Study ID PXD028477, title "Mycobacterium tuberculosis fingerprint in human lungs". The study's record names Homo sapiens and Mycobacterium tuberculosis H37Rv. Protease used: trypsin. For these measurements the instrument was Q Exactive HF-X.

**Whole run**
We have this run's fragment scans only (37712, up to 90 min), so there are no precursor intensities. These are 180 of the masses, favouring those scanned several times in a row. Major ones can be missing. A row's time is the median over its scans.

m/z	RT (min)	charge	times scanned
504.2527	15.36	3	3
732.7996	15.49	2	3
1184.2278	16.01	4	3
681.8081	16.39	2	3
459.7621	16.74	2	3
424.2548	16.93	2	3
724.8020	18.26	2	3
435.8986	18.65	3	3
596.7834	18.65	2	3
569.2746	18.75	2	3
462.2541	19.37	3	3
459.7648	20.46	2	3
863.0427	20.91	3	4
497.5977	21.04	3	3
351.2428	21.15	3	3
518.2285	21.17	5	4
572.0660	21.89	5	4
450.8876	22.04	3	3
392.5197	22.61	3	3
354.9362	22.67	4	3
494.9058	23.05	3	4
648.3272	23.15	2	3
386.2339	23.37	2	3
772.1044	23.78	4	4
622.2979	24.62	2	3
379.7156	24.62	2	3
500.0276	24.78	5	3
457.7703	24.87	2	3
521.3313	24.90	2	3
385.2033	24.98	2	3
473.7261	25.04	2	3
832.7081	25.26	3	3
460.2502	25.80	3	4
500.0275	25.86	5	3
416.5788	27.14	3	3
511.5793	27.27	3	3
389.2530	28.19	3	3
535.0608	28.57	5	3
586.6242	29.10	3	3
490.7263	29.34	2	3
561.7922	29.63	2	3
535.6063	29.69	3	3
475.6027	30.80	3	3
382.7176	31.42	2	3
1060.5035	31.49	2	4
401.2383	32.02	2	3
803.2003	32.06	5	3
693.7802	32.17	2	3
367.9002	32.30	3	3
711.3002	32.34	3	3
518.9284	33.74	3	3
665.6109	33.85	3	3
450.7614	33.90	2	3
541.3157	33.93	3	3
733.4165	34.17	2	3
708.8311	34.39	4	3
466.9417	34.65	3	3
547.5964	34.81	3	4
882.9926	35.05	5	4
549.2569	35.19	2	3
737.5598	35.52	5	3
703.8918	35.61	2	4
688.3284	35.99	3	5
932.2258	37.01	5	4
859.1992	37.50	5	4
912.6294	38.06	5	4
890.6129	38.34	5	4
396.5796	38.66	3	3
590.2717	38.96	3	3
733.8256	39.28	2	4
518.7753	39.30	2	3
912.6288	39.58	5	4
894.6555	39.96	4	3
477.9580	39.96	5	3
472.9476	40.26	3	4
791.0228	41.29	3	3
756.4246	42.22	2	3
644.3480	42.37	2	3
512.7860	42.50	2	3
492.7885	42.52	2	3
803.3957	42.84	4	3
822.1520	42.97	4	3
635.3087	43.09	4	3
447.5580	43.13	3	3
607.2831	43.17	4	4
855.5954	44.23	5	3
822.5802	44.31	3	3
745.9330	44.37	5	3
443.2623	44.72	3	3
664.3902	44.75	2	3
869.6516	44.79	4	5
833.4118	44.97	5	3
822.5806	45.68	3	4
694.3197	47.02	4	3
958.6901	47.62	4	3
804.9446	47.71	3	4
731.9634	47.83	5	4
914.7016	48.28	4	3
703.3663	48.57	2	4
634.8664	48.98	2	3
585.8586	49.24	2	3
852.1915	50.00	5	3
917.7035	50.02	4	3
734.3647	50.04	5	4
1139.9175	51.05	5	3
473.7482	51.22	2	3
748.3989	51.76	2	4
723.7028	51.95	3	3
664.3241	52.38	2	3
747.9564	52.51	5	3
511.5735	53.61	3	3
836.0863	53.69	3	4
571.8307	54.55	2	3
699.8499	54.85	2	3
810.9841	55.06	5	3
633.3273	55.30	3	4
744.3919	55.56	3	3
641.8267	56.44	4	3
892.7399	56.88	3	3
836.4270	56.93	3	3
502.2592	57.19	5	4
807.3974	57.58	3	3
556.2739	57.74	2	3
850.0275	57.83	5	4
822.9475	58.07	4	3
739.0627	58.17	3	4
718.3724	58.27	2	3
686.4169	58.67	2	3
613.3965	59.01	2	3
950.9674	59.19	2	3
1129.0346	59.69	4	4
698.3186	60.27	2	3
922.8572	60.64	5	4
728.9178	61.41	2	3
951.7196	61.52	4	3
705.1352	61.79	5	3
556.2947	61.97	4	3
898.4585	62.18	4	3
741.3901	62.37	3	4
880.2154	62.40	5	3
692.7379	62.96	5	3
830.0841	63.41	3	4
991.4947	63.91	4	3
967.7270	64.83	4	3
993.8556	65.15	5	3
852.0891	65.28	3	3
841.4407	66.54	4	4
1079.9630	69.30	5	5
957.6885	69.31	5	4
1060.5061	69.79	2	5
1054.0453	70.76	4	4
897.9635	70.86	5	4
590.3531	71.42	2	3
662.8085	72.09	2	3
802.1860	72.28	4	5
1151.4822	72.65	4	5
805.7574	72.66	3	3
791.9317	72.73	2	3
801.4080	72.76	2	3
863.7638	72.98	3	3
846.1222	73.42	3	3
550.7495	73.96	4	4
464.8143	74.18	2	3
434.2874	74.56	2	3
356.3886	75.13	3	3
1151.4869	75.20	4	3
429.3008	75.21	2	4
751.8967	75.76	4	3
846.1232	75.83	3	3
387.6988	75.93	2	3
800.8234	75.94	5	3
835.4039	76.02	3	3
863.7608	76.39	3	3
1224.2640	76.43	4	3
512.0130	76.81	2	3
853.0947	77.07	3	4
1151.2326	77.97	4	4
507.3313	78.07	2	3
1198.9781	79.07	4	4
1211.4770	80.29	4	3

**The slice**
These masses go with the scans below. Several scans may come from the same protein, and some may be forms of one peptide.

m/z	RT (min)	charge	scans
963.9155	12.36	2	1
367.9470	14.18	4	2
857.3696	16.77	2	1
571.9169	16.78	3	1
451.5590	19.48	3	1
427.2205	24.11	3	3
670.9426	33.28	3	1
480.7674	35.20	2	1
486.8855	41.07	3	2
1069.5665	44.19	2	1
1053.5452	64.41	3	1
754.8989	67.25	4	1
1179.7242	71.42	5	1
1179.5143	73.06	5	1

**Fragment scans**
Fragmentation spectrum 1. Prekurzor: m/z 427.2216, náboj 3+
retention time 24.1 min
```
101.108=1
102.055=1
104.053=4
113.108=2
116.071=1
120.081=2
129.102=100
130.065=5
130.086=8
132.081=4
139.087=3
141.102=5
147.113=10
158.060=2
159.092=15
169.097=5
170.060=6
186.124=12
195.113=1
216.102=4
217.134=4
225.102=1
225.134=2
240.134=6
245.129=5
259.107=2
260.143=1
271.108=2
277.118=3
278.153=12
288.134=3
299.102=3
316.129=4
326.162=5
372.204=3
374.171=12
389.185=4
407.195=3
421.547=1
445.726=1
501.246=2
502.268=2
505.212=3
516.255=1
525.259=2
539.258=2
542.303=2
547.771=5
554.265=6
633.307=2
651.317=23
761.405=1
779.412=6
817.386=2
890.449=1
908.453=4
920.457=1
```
Fragment assignments:
  147.113 y(1)
  278.153 y(2)
  407.195 y(3)
  554.265 y(4)
  651.317 y(5)
  326.162 y(5)++
  779.412 y(6)
  908.453 y(7)
  547.771 y(8)++
  186.124 b(2)
  372.204 b(3)
  501.246 b(4)
  129.102 y(1)-H2O
  130.086 y(1)-NH3
  260.143 y(2)-H2O
  389.185 y(3)-H2O
  633.307 y(5)-H2O
  761.405 y(6)-H2O
  890.449 y(7)-H2O
  445.726 y(7)-H2O++
  539.258 y(8)-NH3++
  169.097 b(2)-NH3
  421.547 parent-NH3+++
  217.134 int(PF-CO)
  245.129 int(PF)
  259.107 int(FE-H2O)
  277.118 int(FE)
  288.134 int(WE-CO)
  316.129 int(WE)
  374.171 int(PFE)
  502.268 int(EKPF)
  505.212 int(PFEM)
  101.108 imm K
  102.055 imm E
  104.053 imm M
  120.081 imm F
  159.092 imm W
Peptide: GKWEKPFEMK
Conf.: high

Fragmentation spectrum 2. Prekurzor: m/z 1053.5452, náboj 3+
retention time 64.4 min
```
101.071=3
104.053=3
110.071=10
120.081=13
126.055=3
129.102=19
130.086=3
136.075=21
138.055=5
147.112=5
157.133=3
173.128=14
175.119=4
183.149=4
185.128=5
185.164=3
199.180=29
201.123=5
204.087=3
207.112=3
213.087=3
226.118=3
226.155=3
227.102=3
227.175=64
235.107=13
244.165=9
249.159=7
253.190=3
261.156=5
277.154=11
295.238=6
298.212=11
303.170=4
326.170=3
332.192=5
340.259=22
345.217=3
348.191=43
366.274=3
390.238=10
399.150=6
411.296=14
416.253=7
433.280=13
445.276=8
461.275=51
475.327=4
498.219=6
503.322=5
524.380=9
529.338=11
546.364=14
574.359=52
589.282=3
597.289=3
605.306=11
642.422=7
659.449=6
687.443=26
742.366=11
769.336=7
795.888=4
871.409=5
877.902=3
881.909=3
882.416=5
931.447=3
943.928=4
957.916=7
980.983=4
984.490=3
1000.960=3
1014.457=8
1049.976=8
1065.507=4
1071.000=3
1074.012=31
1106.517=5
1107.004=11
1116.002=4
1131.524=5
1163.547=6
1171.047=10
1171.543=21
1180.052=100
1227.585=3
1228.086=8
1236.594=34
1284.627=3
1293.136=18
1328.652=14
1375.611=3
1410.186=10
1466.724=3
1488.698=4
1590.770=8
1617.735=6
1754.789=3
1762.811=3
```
Fragment assignments:
  147.112 y(1)
  261.156 y(2)
  332.192 y(3)
  445.276 y(4)
  605.306 y(5)
  742.366 y(6)
  871.409 y(7)
  984.490 y(8)
  1590.770 y(13)
  795.888 y(13)++
  1762.811 y(15)
  881.909 y(15)++
  931.447 y(16)++
  980.983 y(17)++
  1074.012 y(19)++
  1131.524 y(20)++
  1180.052 y(21)++
  1236.594 y(22)++
  1293.136 y(23)++
  1328.652 y(24)++
  1410.186 y(25)++
  1466.724 y(26)++
  227.175 b(2)
  340.259 b(3)
  503.322 b(4)
  574.359 b(5)
  687.443 b(6)
  129.102 y(1)-H2O
  130.086 y(1)-NH3
  1065.507 y(19)-NH3++
  1171.047 y(21)-H2O++
  1171.543 y(21)-NH3++
  1227.585 y(22)-H2O++
  1228.086 y(22)-NH3++
  1284.627 y(23)-NH3++
  199.180 a(2)
  475.327 a(4)
  546.364 a(5)
  659.449 a(6)
  157.133 int(AI-CO)
  185.128 int(AI)
  207.112 int(YA-CO)
  213.087 int(PD)
  235.107 int(YA)
  249.159 int(IY-CO)
  277.154 int(IY)
  298.212 int(AIL)
  326.170 int(LPD)
  348.191 int(IYA)
  390.238 int(LIY)
  399.150 int(PDGE)
  461.275 int(LIYA)
  498.219 int(PDGEV)
  597.289 int(PDGEVV)
  110.071 imm H
  136.075 imm Y
  882.416 y(15)++ 13C
Peptide: LLIYAILPDGEVVGDSARYEIEHC[Carbamidomethyl]LANK
Conf.: high

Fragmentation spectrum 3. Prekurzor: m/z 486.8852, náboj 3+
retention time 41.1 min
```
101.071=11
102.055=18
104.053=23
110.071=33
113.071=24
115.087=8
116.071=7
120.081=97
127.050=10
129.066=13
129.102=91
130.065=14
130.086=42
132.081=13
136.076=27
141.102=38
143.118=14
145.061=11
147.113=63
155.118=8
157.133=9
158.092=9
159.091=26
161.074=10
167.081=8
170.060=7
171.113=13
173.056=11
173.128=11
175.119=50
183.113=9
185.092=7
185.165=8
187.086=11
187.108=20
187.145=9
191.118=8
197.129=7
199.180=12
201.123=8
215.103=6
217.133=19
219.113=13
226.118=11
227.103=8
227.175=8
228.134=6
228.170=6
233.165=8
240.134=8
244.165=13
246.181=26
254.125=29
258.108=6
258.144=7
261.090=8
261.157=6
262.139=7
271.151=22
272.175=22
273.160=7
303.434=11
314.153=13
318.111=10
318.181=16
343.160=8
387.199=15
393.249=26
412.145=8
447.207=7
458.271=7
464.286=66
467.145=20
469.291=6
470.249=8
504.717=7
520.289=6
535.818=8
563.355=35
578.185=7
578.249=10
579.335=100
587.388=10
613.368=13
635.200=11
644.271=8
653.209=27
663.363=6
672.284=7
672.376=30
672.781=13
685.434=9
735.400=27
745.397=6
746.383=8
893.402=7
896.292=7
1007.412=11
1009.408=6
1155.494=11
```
Fragment assignments:
  147.113 y(1)
  246.181 y(2)
  393.249 y(3)
  197.129 y(3)++
  464.286 y(4)
  563.355 y(5)
  735.400 y(7)
  467.145 b(3)
  653.209 b(5)
  896.292 b(8)
  129.102 y(1)-H2O
  130.086 y(1)-NH3
  228.170 y(2)-H2O
  635.200 b(5)-H2O
  258.108 int(EGA)
  318.111 int(MEG)
  318.181 int(VAF)
  343.160 int(AGDV)
  102.055 imm E
  104.053 imm M
  120.081 imm F
Peptide: C[Cysteinyl]LMEGAGDVAFVK
Conf.: fairly high

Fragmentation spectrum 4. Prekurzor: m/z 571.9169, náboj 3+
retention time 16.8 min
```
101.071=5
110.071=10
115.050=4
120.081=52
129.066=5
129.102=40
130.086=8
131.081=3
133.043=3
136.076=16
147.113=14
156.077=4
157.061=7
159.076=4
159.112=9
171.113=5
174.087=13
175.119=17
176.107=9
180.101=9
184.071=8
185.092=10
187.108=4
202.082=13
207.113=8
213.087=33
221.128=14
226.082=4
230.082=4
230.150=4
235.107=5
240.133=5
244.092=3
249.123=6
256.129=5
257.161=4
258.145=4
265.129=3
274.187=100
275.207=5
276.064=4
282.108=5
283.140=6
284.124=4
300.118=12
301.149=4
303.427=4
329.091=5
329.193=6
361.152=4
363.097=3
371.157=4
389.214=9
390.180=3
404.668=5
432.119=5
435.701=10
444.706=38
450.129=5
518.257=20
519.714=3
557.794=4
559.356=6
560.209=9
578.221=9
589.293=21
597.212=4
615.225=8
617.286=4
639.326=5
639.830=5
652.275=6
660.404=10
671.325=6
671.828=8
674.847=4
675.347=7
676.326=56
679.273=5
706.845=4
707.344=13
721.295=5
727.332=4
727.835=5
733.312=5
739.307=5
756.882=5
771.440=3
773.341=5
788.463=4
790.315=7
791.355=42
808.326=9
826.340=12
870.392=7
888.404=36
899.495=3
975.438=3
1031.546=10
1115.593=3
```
Fragment assignments:
  175.119 y(1)
  274.187 y(2)
  389.214 y(3)
  518.257 y(4)
  589.293 y(5)
  676.326 y(6)
  791.355 y(7)
  888.404 y(8)
  444.706 y(8)++
  975.438 y(9)
  733.312 y(13)++
  249.123 b(2)
  652.275 b(5)
  739.307 b(6)
  826.340 b(7)
  519.714 b(9)++
  257.161 y(2)-NH3
  773.341 y(7)-H2O
  870.392 y(8)-H2O
  435.701 y(8)-H2O++
  721.295 b(6)-H2O
  361.152 b(6)-H2O++
  808.326 b(7)-H2O
  404.668 b(7)-H2O++
  221.128 a(2)
  131.081 int(SA-CO)
  159.076 int(SA)
  185.092 int(SP)
  213.087 int(PD)
  230.150 int(TK)
  276.064 int(C[Carbamidomethyl]D)
  282.108 int(SPD-H2O)
  300.118 int(SPD)
  363.097 int(C[Carbamidomethyl]DS)
  371.157 int(PDSA)
  390.180 int(TKC[Carbamidomethyl])
  450.129 int(C[Carbamidomethyl]DSS)
  615.225 int(PDSAED)
  120.081 imm F
  133.043 imm C(cam)
Peptide: FTKC[Carbamidomethyl]DSSPDSAEDVR
Conf.: high

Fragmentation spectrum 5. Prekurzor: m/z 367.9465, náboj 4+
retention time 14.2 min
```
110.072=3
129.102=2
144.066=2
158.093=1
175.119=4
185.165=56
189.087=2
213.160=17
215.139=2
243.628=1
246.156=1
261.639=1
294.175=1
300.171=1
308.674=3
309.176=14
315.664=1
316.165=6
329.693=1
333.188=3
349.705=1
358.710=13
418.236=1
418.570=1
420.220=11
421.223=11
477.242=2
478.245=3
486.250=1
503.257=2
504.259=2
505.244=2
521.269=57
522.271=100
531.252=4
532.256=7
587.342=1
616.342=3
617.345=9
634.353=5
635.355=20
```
Fragment assignments:
  587.342 y(4)
  294.175 y(4)++
  329.693 y(5)++
  418.236 y(10)+++
  129.102 y(1)-H2O
  189.087 a(2)
  110.072 imm H
  418.570 y(10)+++ 13C
Peptide: DTHKSEIAHRFK
Conf.: fairly high

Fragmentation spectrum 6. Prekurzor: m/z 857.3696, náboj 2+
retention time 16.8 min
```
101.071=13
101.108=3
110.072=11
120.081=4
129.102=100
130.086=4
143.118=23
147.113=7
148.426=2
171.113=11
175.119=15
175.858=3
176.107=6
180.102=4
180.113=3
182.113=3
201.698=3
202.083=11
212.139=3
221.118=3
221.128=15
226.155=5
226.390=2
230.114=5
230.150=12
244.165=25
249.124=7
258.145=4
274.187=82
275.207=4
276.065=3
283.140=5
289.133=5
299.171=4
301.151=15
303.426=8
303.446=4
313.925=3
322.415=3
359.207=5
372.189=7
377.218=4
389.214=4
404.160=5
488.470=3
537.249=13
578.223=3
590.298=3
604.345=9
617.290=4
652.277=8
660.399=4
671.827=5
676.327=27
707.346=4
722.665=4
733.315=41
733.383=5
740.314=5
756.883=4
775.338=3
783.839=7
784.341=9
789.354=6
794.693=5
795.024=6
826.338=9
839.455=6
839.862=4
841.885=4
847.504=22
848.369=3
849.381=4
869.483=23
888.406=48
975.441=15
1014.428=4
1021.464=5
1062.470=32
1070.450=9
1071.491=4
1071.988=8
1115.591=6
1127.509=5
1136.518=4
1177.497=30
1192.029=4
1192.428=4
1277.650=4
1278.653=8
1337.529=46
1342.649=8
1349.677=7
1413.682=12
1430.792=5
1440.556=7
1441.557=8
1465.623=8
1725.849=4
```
Same neutral mass as scan 4, in a different charge state and at about the same time. The peaks in common include scan 4's b(7), y(1), y(2), y(3), y(6), y(8), y(9) and y(13)++.
Fragment assignments:
  175.119 y(1)
  274.187 y(2)
  389.214 y(3)
  676.327 y(6)
  888.406 y(8)
  975.441 y(9)
  1062.470 y(10)
  1177.497 y(11)
  1337.529 y(12)
  1465.623 y(13)
  733.315 y(13)++
  783.839 y(14)++
  249.124 b(2)
  377.218 b(3)
  537.249 b(4)
  652.277 b(5)
  826.338 b(7)
  1440.556 b(13)
  372.189 y(3)-NH3
  359.207 b(3)-H2O
  221.128 a(2)
  848.369 parent-H2O++
  212.139 int(TK-H2O)
  230.150 int(TK)
  276.065 int(C[Carbamidomethyl]D)
  289.133 int(KC[Carbamidomethyl])
  404.160 int(KC[Carbamidomethyl]D)
  101.108 imm K
  120.081 imm F
  784.341 y(14)++ 13C
  1441.557 b(13) 13C
Peptide: FTKC[Carbamidomethyl]DSSPDSAEDVR
Conf.: high

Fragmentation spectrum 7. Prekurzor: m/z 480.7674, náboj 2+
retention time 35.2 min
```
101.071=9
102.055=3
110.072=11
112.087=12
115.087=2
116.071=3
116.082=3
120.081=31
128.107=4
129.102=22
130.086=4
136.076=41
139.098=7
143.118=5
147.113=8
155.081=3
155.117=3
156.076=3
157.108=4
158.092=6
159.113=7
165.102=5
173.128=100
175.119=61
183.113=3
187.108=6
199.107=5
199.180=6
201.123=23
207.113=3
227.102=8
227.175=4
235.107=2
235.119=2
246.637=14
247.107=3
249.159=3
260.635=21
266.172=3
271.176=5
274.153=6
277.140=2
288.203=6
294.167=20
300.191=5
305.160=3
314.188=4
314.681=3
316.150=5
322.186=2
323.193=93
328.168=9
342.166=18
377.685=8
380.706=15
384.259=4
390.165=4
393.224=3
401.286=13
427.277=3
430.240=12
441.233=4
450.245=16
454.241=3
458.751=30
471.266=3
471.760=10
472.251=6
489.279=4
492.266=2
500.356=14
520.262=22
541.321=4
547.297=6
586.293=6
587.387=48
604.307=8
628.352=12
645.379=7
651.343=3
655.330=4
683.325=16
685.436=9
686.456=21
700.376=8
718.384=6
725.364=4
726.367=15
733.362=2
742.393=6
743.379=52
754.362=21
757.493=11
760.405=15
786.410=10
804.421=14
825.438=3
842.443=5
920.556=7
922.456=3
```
Fragment assignments:
  175.119 y(1)
  645.379 y(5)
  323.193 y(5)++
  760.405 y(6)
  380.706 y(6)++
  430.240 y(7)++
  201.123 b(2)
  316.150 b(3)
  786.410 b(7)
  157.108 y(1)-H2O
  158.092 y(1)-NH3
  427.277 y(3)-NH3
  541.321 y(4)-NH3
  628.352 y(5)-NH3
  314.681 y(5)-NH3++
  742.393 y(6)-H2O
  743.379 y(6)-NH3
  842.443 y(7)-NH3
  183.113 b(2)-H2O
  173.128 a(2)
  471.760 parent-H2O++
  472.251 parent-NH3++
  471.266 int(SNLR)
  112.087 imm R-NH3
Peptide: TVDSNLRR
Conf.: fairly high

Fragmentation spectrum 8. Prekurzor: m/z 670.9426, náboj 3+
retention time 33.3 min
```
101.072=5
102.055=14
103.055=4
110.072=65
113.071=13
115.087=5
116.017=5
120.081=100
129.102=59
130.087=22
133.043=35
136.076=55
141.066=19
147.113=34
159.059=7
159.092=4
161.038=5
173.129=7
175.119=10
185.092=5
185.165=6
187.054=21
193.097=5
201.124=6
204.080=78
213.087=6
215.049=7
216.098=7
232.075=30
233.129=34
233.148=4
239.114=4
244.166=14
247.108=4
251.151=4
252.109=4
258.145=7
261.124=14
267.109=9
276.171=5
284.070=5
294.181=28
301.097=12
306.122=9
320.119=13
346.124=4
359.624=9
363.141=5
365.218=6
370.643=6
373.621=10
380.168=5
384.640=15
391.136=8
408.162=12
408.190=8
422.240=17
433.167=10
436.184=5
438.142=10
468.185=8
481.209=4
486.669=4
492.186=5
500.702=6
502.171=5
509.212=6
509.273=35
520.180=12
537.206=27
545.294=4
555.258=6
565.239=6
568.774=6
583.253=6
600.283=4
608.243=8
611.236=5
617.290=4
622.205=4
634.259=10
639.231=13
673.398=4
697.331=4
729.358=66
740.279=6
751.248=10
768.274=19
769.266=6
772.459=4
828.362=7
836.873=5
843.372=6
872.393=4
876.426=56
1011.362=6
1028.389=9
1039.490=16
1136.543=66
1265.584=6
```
Fragment assignments:
  147.113 y(1)
  294.181 y(2)
  365.218 y(3)
  422.240 y(4)
  509.273 y(5)
  729.358 y(7)
  876.426 y(8)
  1039.490 y(9)
  1136.543 y(10)
  568.774 y(10)++
  1265.584 y(11)
  232.075 b(2)
  373.621 b(6)++
  438.142 b(7)++
  486.669 b(8)++
  129.102 y(1)-H2O
  130.087 y(1)-NH3
  276.171 y(2)-H2O
  133.043 a(1)
  204.080 a(2)
  216.098 int(SGA)
  233.129 int(PY-CO)
  261.124 int(PY)
  408.190 int(PYF)
  102.055 imm E
  110.072 imm H
  120.081 imm F
  136.076 imm Y
Peptide: C[Carbamidomethyl]AC[Carbamidomethyl]SNH[Oxidation]EPYFGYSGAFK
Conf.: medium

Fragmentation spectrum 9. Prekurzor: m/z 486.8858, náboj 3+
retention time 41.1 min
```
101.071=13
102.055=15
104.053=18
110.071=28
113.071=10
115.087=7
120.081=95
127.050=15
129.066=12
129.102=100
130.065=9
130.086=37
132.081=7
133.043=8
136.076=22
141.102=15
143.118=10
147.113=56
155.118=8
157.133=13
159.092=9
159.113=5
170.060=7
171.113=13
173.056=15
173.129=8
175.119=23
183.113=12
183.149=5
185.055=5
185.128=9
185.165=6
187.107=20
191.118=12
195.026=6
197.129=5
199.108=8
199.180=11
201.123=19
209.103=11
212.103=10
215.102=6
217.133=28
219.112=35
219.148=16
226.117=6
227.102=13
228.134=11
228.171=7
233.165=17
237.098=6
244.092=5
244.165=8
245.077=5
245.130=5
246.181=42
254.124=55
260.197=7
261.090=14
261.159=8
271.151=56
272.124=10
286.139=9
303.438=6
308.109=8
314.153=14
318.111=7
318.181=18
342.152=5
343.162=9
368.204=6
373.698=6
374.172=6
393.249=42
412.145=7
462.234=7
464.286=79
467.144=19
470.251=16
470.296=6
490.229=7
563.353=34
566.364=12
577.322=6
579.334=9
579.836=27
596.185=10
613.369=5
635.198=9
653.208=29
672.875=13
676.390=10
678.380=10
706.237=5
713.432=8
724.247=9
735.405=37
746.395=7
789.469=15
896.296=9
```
Same precursor as scan 3 and at about the same time. Recurring here: that scan's b(8), y(1), y(2), y(3), y(3)++, y(4), y(5) and y(7).
Fragment assignments:
  147.113 y(1)
  246.181 y(2)
  393.249 y(3)
  197.129 y(3)++
  464.286 y(4)
  563.353 y(5)
  678.380 y(6)
  735.405 y(7)
  368.204 y(7)++
  467.144 b(3)
  596.185 b(4)
  653.208 b(5)
  724.247 b(6)
  896.296 b(8)
  129.102 y(1)-H2O
  130.086 y(1)-NH3
  228.171 y(2)-H2O
  635.198 b(5)-H2O
  706.237 b(6)-H2O
  195.026 a(1)
  308.109 a(2)
  244.092 int(AGD)
  272.124 int(GDV)
  286.139 int(DVA)
  318.111 int(MEG)
  318.181 int(VAF)
  343.162 int(AGDV)
  374.172 int(LME)
  102.055 imm E
  104.053 imm M
  120.081 imm F
Peptide: C[Cysteinyl]LMEGAGDVAFVK
Conf.: fairly high

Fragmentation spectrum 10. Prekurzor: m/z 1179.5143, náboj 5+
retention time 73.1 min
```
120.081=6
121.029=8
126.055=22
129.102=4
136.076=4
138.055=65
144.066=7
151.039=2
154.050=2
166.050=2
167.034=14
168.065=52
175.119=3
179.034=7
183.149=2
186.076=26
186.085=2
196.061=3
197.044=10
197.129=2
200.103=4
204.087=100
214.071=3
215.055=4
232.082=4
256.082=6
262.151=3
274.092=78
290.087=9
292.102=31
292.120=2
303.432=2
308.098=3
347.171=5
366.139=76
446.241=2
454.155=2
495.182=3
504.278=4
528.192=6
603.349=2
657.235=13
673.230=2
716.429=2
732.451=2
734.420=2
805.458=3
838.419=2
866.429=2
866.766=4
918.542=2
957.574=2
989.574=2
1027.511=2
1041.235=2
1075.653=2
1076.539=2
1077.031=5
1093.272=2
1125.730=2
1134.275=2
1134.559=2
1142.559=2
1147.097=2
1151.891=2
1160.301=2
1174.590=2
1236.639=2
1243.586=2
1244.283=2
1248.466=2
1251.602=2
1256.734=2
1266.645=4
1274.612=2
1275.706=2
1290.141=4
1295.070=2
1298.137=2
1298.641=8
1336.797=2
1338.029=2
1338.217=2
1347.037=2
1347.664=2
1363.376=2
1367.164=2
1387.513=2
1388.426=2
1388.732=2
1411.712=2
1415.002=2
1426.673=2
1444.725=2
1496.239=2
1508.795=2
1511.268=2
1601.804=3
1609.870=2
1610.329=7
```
Fragment assignments:
  175.119 y(1)
  262.151 y(2)
  504.278 y(4)
  603.349 y(5)
  716.429 y(6)
  957.574 y(8)
  734.420 b(7)
  805.458 b(8)
  918.542 b(9)
  989.574 b(10)
  1142.559 b(22)-NH3++
  138.055 HexNAc fragment
  144.066 HexNAc fragment
  168.065 HexNAc-2H2O
  186.076 HexNAc-H2O
  204.087 HexNAc
  274.092 NeuAc-H2O
  290.087 NeuGc-H2O
  292.102 NeuAc
  308.098 NeuGc
  366.139 HexHexNAc
  528.192 Hex2HexNAc
  657.235 HexHexNAcNeuAc
  1508.795 Y0++
  1610.329 Y1++
  120.081 imm F
  136.076 imm Y
Peptide: VVHAVEVALATFNAESN[Glycan:HexNAc5Hex6NeuAc2NeuGc1]GSYLQLVEISR
Conf.: fairly high

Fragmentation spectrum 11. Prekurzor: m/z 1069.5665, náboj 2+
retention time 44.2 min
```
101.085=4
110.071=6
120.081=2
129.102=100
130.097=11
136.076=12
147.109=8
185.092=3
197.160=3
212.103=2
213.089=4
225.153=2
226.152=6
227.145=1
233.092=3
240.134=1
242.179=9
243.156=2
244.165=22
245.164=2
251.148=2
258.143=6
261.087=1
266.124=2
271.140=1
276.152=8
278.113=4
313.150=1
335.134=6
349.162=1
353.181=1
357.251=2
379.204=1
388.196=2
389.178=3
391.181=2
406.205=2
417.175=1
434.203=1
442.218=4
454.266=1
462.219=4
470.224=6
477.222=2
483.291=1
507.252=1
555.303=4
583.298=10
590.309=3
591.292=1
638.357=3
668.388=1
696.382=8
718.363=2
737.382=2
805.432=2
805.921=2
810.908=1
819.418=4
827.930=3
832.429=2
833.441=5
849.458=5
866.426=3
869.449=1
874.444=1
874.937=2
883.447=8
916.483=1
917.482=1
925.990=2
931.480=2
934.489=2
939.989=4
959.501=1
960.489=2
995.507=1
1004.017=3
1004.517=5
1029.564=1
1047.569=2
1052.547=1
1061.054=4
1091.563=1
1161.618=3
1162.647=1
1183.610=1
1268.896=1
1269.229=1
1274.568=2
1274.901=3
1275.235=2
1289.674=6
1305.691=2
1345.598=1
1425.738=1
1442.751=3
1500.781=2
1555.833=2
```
Fragment assignments:
  638.357 y(5)
  849.458 y(7)
  1091.563 y(9)
  1305.691 y(11)
  1442.751 y(12)
  1555.833 y(13)
  583.298 b(5)
  696.382 b(6)
  833.441 b(7)
  934.489 b(8)
  1047.569 b(9)
  1161.618 b(10)
  1289.674 b(11)
  1500.781 b(13)
  819.418 b(14)++
  883.447 b(15)++
  939.989 b(16)++
  1004.017 b(17)++
  483.291 y(4)-H2O
  832.429 y(7)-NH3
  960.489 y(8)-NH3
  916.483 b(8)-H2O
  1029.564 b(9)-H2O
  810.908 b(14)-NH3++
  874.444 b(15)-H2O++
  874.937 b(15)-NH3++
  931.480 b(16)-NH3++
  995.507 b(17)-NH3++
  555.303 a(5)
  668.388 a(6)
  1061.054 parent-NH3++
  349.162 int(PNH)
  477.222 int(QPNH)
  718.363 int(PNHQLQ)
  110.071 imm H
  120.081 imm F
  917.482 b(8)-H2O 13C
  1004.517 b(17)++ 13C
Peptide: GFQHLLHTLNQPNHQLQL
Conf.: high

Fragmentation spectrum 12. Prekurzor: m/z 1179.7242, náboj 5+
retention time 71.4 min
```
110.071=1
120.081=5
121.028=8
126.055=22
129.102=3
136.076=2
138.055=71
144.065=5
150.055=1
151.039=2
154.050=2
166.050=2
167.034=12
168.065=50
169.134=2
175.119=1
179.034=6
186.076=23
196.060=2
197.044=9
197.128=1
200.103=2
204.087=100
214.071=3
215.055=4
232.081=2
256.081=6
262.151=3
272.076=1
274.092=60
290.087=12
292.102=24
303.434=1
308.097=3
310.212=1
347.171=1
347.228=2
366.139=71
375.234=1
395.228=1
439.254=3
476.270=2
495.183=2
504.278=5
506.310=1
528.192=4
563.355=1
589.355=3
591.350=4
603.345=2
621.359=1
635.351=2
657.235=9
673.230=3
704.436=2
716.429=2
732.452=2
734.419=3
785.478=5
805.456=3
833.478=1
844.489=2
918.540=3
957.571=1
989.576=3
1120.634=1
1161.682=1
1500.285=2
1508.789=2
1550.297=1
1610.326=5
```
Fragment assignments:
  175.119 y(1)
  262.151 y(2)
  375.234 y(3)
  504.278 y(4)
  603.345 y(5)
  716.429 y(6)
  844.489 y(7)
  957.571 y(8)
  1120.634 y(9)
  506.310 b(5)
  635.351 b(6)
  734.419 b(7)
  805.456 b(8)
  918.540 b(9)
  989.576 b(10)
  138.055 HexNAc fragment
  144.065 HexNAc fragment
  168.065 HexNAc-2H2O
  186.076 HexNAc-H2O
  204.087 HexNAc
  274.092 NeuAc-H2O
  290.087 NeuGc-H2O
  292.102 NeuAc
  308.097 NeuGc
  366.139 HexHexNAc
  528.192 Hex2HexNAc
  657.235 HexHexNAcNeuAc
  1508.789 Y0++
  1610.326 Y1++
  110.071 imm H
  120.081 imm F
  136.076 imm Y
Peptide: VVHAVEVALATFNAESN[Glycan:HexNAc5Hex6NeuAc2NeuGc1]GSYLQLVEISR as its M+1 isotope
Conf.: fairly high

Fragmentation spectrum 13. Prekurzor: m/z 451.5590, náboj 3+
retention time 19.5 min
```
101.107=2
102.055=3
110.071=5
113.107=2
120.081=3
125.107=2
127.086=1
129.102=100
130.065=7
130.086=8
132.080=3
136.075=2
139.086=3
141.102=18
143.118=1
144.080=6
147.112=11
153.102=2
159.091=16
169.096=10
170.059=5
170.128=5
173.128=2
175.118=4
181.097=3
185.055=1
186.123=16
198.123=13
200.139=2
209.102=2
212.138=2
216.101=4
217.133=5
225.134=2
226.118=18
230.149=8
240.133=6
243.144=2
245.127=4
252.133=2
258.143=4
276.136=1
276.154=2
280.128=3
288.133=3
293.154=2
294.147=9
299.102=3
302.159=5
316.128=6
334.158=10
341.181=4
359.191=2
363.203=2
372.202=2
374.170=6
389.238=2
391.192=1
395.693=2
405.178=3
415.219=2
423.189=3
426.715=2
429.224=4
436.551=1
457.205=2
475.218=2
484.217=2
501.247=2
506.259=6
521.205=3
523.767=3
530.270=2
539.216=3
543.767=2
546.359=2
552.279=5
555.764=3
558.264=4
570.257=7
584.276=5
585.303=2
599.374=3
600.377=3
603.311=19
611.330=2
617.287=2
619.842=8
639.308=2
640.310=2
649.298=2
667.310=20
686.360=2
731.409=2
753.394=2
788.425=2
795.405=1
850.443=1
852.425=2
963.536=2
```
Relative to scan 1, the neutral mass is about 73.01 Da heavier. The peaks in common include that scan's b(2), b(3), b(4) and y(1). Shifted by that mass, divided by the ion's charge: that scan's y(6) to 852.425, y(8)++ to 584.276.
Fragment assignments:
  147.112 y(1)
  294.147 y(2)
  423.189 y(3)
  570.257 y(4)
  667.310 y(5)
  334.158 y(5)++
  852.425 y(6)
  426.715 y(6)++
  584.276 y(8)++
  186.123 b(2)
  372.202 b(3)
  501.247 b(4)
  686.360 b(5)
  530.270 b(8)++
  129.102 y(1)-H2O
  130.086 y(1)-NH3
  230.149 y(2)-CH4SO
  276.136 y(2)-H2O
  359.191 y(3)-CH4SO
  405.178 y(3)-H2O
  506.259 y(4)-CH4SO
  603.311 y(5)-CH4SO
  649.298 y(5)-H2O
  302.159 y(5)-CH4SO++
  788.425 y(6)-CH4SO
  552.279 y(8)-CH4SO++
  169.096 b(2)-NH3
  484.217 b(4)-NH3
  374.170 int(PFE)
  521.205 int(PFEM[Oxidation])
  101.107 imm K
  102.055 imm E
  120.081 imm F
  159.091 imm W
Peptide: GKWEK[Carbamidomethyl]PFEM[Oxidation]K
Conf.: medium

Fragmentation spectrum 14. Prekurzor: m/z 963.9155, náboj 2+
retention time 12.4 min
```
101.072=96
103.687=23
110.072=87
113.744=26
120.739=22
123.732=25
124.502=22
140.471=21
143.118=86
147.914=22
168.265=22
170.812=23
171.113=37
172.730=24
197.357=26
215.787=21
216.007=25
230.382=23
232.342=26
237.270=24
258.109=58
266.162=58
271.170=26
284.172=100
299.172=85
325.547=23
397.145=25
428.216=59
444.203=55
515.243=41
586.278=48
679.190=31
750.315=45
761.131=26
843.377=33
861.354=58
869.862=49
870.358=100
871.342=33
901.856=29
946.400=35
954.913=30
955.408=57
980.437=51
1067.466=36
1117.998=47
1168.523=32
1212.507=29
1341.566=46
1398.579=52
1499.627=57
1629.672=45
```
Fragment assignments:
  284.172 y(2)
  444.203 y(3)
  515.243 y(4)
  586.278 y(5)
  843.377 y(7)
  980.437 y(8)
  1067.466 y(9)
  1168.523 y(10)
  1398.579 y(12)
  1499.627 y(13)
  750.315 y(13)++
  171.113 b(2)
  299.172 b(3)
  428.216 b(4)
  1212.507 b(11)
  1341.566 b(12)
  266.162 y(2)-H2O
  869.862 y(15)-H2O++
  870.358 y(15)-NH3++
  143.118 a(2)
  954.913 parent-H2O++
  955.408 parent-NH3++
  258.109 int(QE)
  101.072 imm Q
  110.072 imm H
Peptide: AVQETDDTSHQEAAC[Carbamidomethyl]HK
Conf.: high

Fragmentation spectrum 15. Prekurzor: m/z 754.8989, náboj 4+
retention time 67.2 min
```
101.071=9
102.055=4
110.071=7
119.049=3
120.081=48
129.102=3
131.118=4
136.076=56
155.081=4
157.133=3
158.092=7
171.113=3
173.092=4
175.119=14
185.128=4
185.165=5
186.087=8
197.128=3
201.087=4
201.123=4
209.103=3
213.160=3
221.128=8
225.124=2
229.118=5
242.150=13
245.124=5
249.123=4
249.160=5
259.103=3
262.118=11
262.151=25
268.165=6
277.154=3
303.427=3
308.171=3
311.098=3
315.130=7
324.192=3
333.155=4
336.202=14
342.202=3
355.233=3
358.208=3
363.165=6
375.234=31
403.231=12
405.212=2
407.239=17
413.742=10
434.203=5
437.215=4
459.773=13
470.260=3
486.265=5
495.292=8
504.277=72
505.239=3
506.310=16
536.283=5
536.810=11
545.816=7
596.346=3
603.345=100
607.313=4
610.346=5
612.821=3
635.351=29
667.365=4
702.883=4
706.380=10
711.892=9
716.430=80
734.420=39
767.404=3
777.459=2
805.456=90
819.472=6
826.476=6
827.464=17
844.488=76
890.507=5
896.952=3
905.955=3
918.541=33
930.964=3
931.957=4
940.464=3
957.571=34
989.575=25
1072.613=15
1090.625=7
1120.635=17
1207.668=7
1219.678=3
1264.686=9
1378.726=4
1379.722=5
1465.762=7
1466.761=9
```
Fragment assignments:
  175.119 y(1)
  262.151 y(2)
  375.234 y(3)
  504.277 y(4)
  603.345 y(5)
  716.430 y(6)
  844.488 y(7)
  957.571 y(8)
  1120.635 y(9)
  1207.668 y(10)
  1264.686 y(11)
  1378.726 y(12)
  1465.762 y(13)
  336.202 b(3)
  407.239 b(4)
  506.310 b(5)
  635.351 b(6)
  734.420 b(7)
  805.456 b(8)
  403.231 b(8)++
  918.541 b(9)
  459.773 b(9)++
  989.575 b(10)
  495.292 b(10)++
  1090.625 b(11)
  545.816 b(11)++
  711.892 b(14)++
  158.092 y(1)-NH3
  245.124 y(2)-NH3
  358.208 y(3)-NH3
  486.265 y(4)-H2O
  826.476 y(7)-H2O
  827.464 y(7)-NH3
  413.742 y(7)-H2O++
  1072.613 b(11)-H2O
  536.810 b(11)-H2O++
  1219.678 b(12)-H2O
  610.346 b(12)-H2O++
  667.365 b(13)-H2O++
  702.883 b(14)-H2O++
  767.404 b(15)-H2O++
  896.952 b(18)-NH3++
  940.464 b(19)-NH3++
  777.459 a(8)
  155.081 int(AT-H2O)
  157.133 int(AL-CO)
  171.113 int(AV)
  173.092 int(AT)
  185.128 int(AL)
  185.165 int(LV-CO)
  186.087 int(NA)
  201.087 int(AE)
  201.123 int(IS)
  209.103 int(HA)
  213.160 int(LV)
  221.128 int(TF-CO)
  229.118 int(VE)
  242.150 int(LQ)
  249.123 int(TF)
  249.160 int(YL-CO)
  259.103 int(SNG)
  262.118 int(FN)
  277.154 int(YL)
  308.171 int(VHA)
  315.130 int(NAE)
  324.192 int(LVE-H2O)
  333.155 int(FNA)
  342.202 int(LVE)
  355.233 int(LQL)
  363.165 int(TFN)
  405.212 int(YLQ)
  434.203 int(ATFN)
  437.215 int(HAVE)
  470.260 int(QLVE)
  101.071 imm Q
  102.055 imm E
  110.071 imm H
  120.081 imm F
  136.076 imm Y
  1379.722 y(12) 13C
  1466.761 y(13) 13C
Peptide: VVHAVEVALATFNAESNGSYLQLVEISR
Conf.: high

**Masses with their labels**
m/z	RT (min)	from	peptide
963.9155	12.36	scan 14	AVQETDDTSHQEAAC[Carbamidomethyl]HK
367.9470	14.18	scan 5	DTHKSEIAHRFK
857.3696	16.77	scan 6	FTKC[Carbamidomethyl]DSSPDSAEDVR
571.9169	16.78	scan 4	FTKC[Carbamidomethyl]DSSPDSAEDVR
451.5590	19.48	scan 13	GKWEK[Carbamidomethyl]PFEM[Oxidation]K (uncertain)
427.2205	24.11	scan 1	GKWEKPFEMK
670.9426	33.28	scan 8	C[Carbamidomethyl]AC[Carbamidomethyl]SNH[Oxidation]EPYFGYSGAFK (uncertain)
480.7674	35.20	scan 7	TVDSNLRR
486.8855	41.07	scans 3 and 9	C[Cysteinyl]LMEGAGDVAFVK
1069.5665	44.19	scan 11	GFQHLLHTLNQPNHQLQL
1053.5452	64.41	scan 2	LLIYAILPDGEVVGDSARYEIEHC[Carbamidomethyl]LANK
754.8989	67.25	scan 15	VVHAVEVALATFNAESNGSYLQLVEISR
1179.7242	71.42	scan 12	VVHAVEVALATFNAESN[Glycan:HexNAc5Hex6NeuAc2NeuGc1]GSYLQLVEISR as its M+1 isotope
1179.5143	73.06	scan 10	VVHAVEVALATFNAESN[Glycan:HexNAc5Hex6NeuAc2NeuGc1]GSYLQLVEISR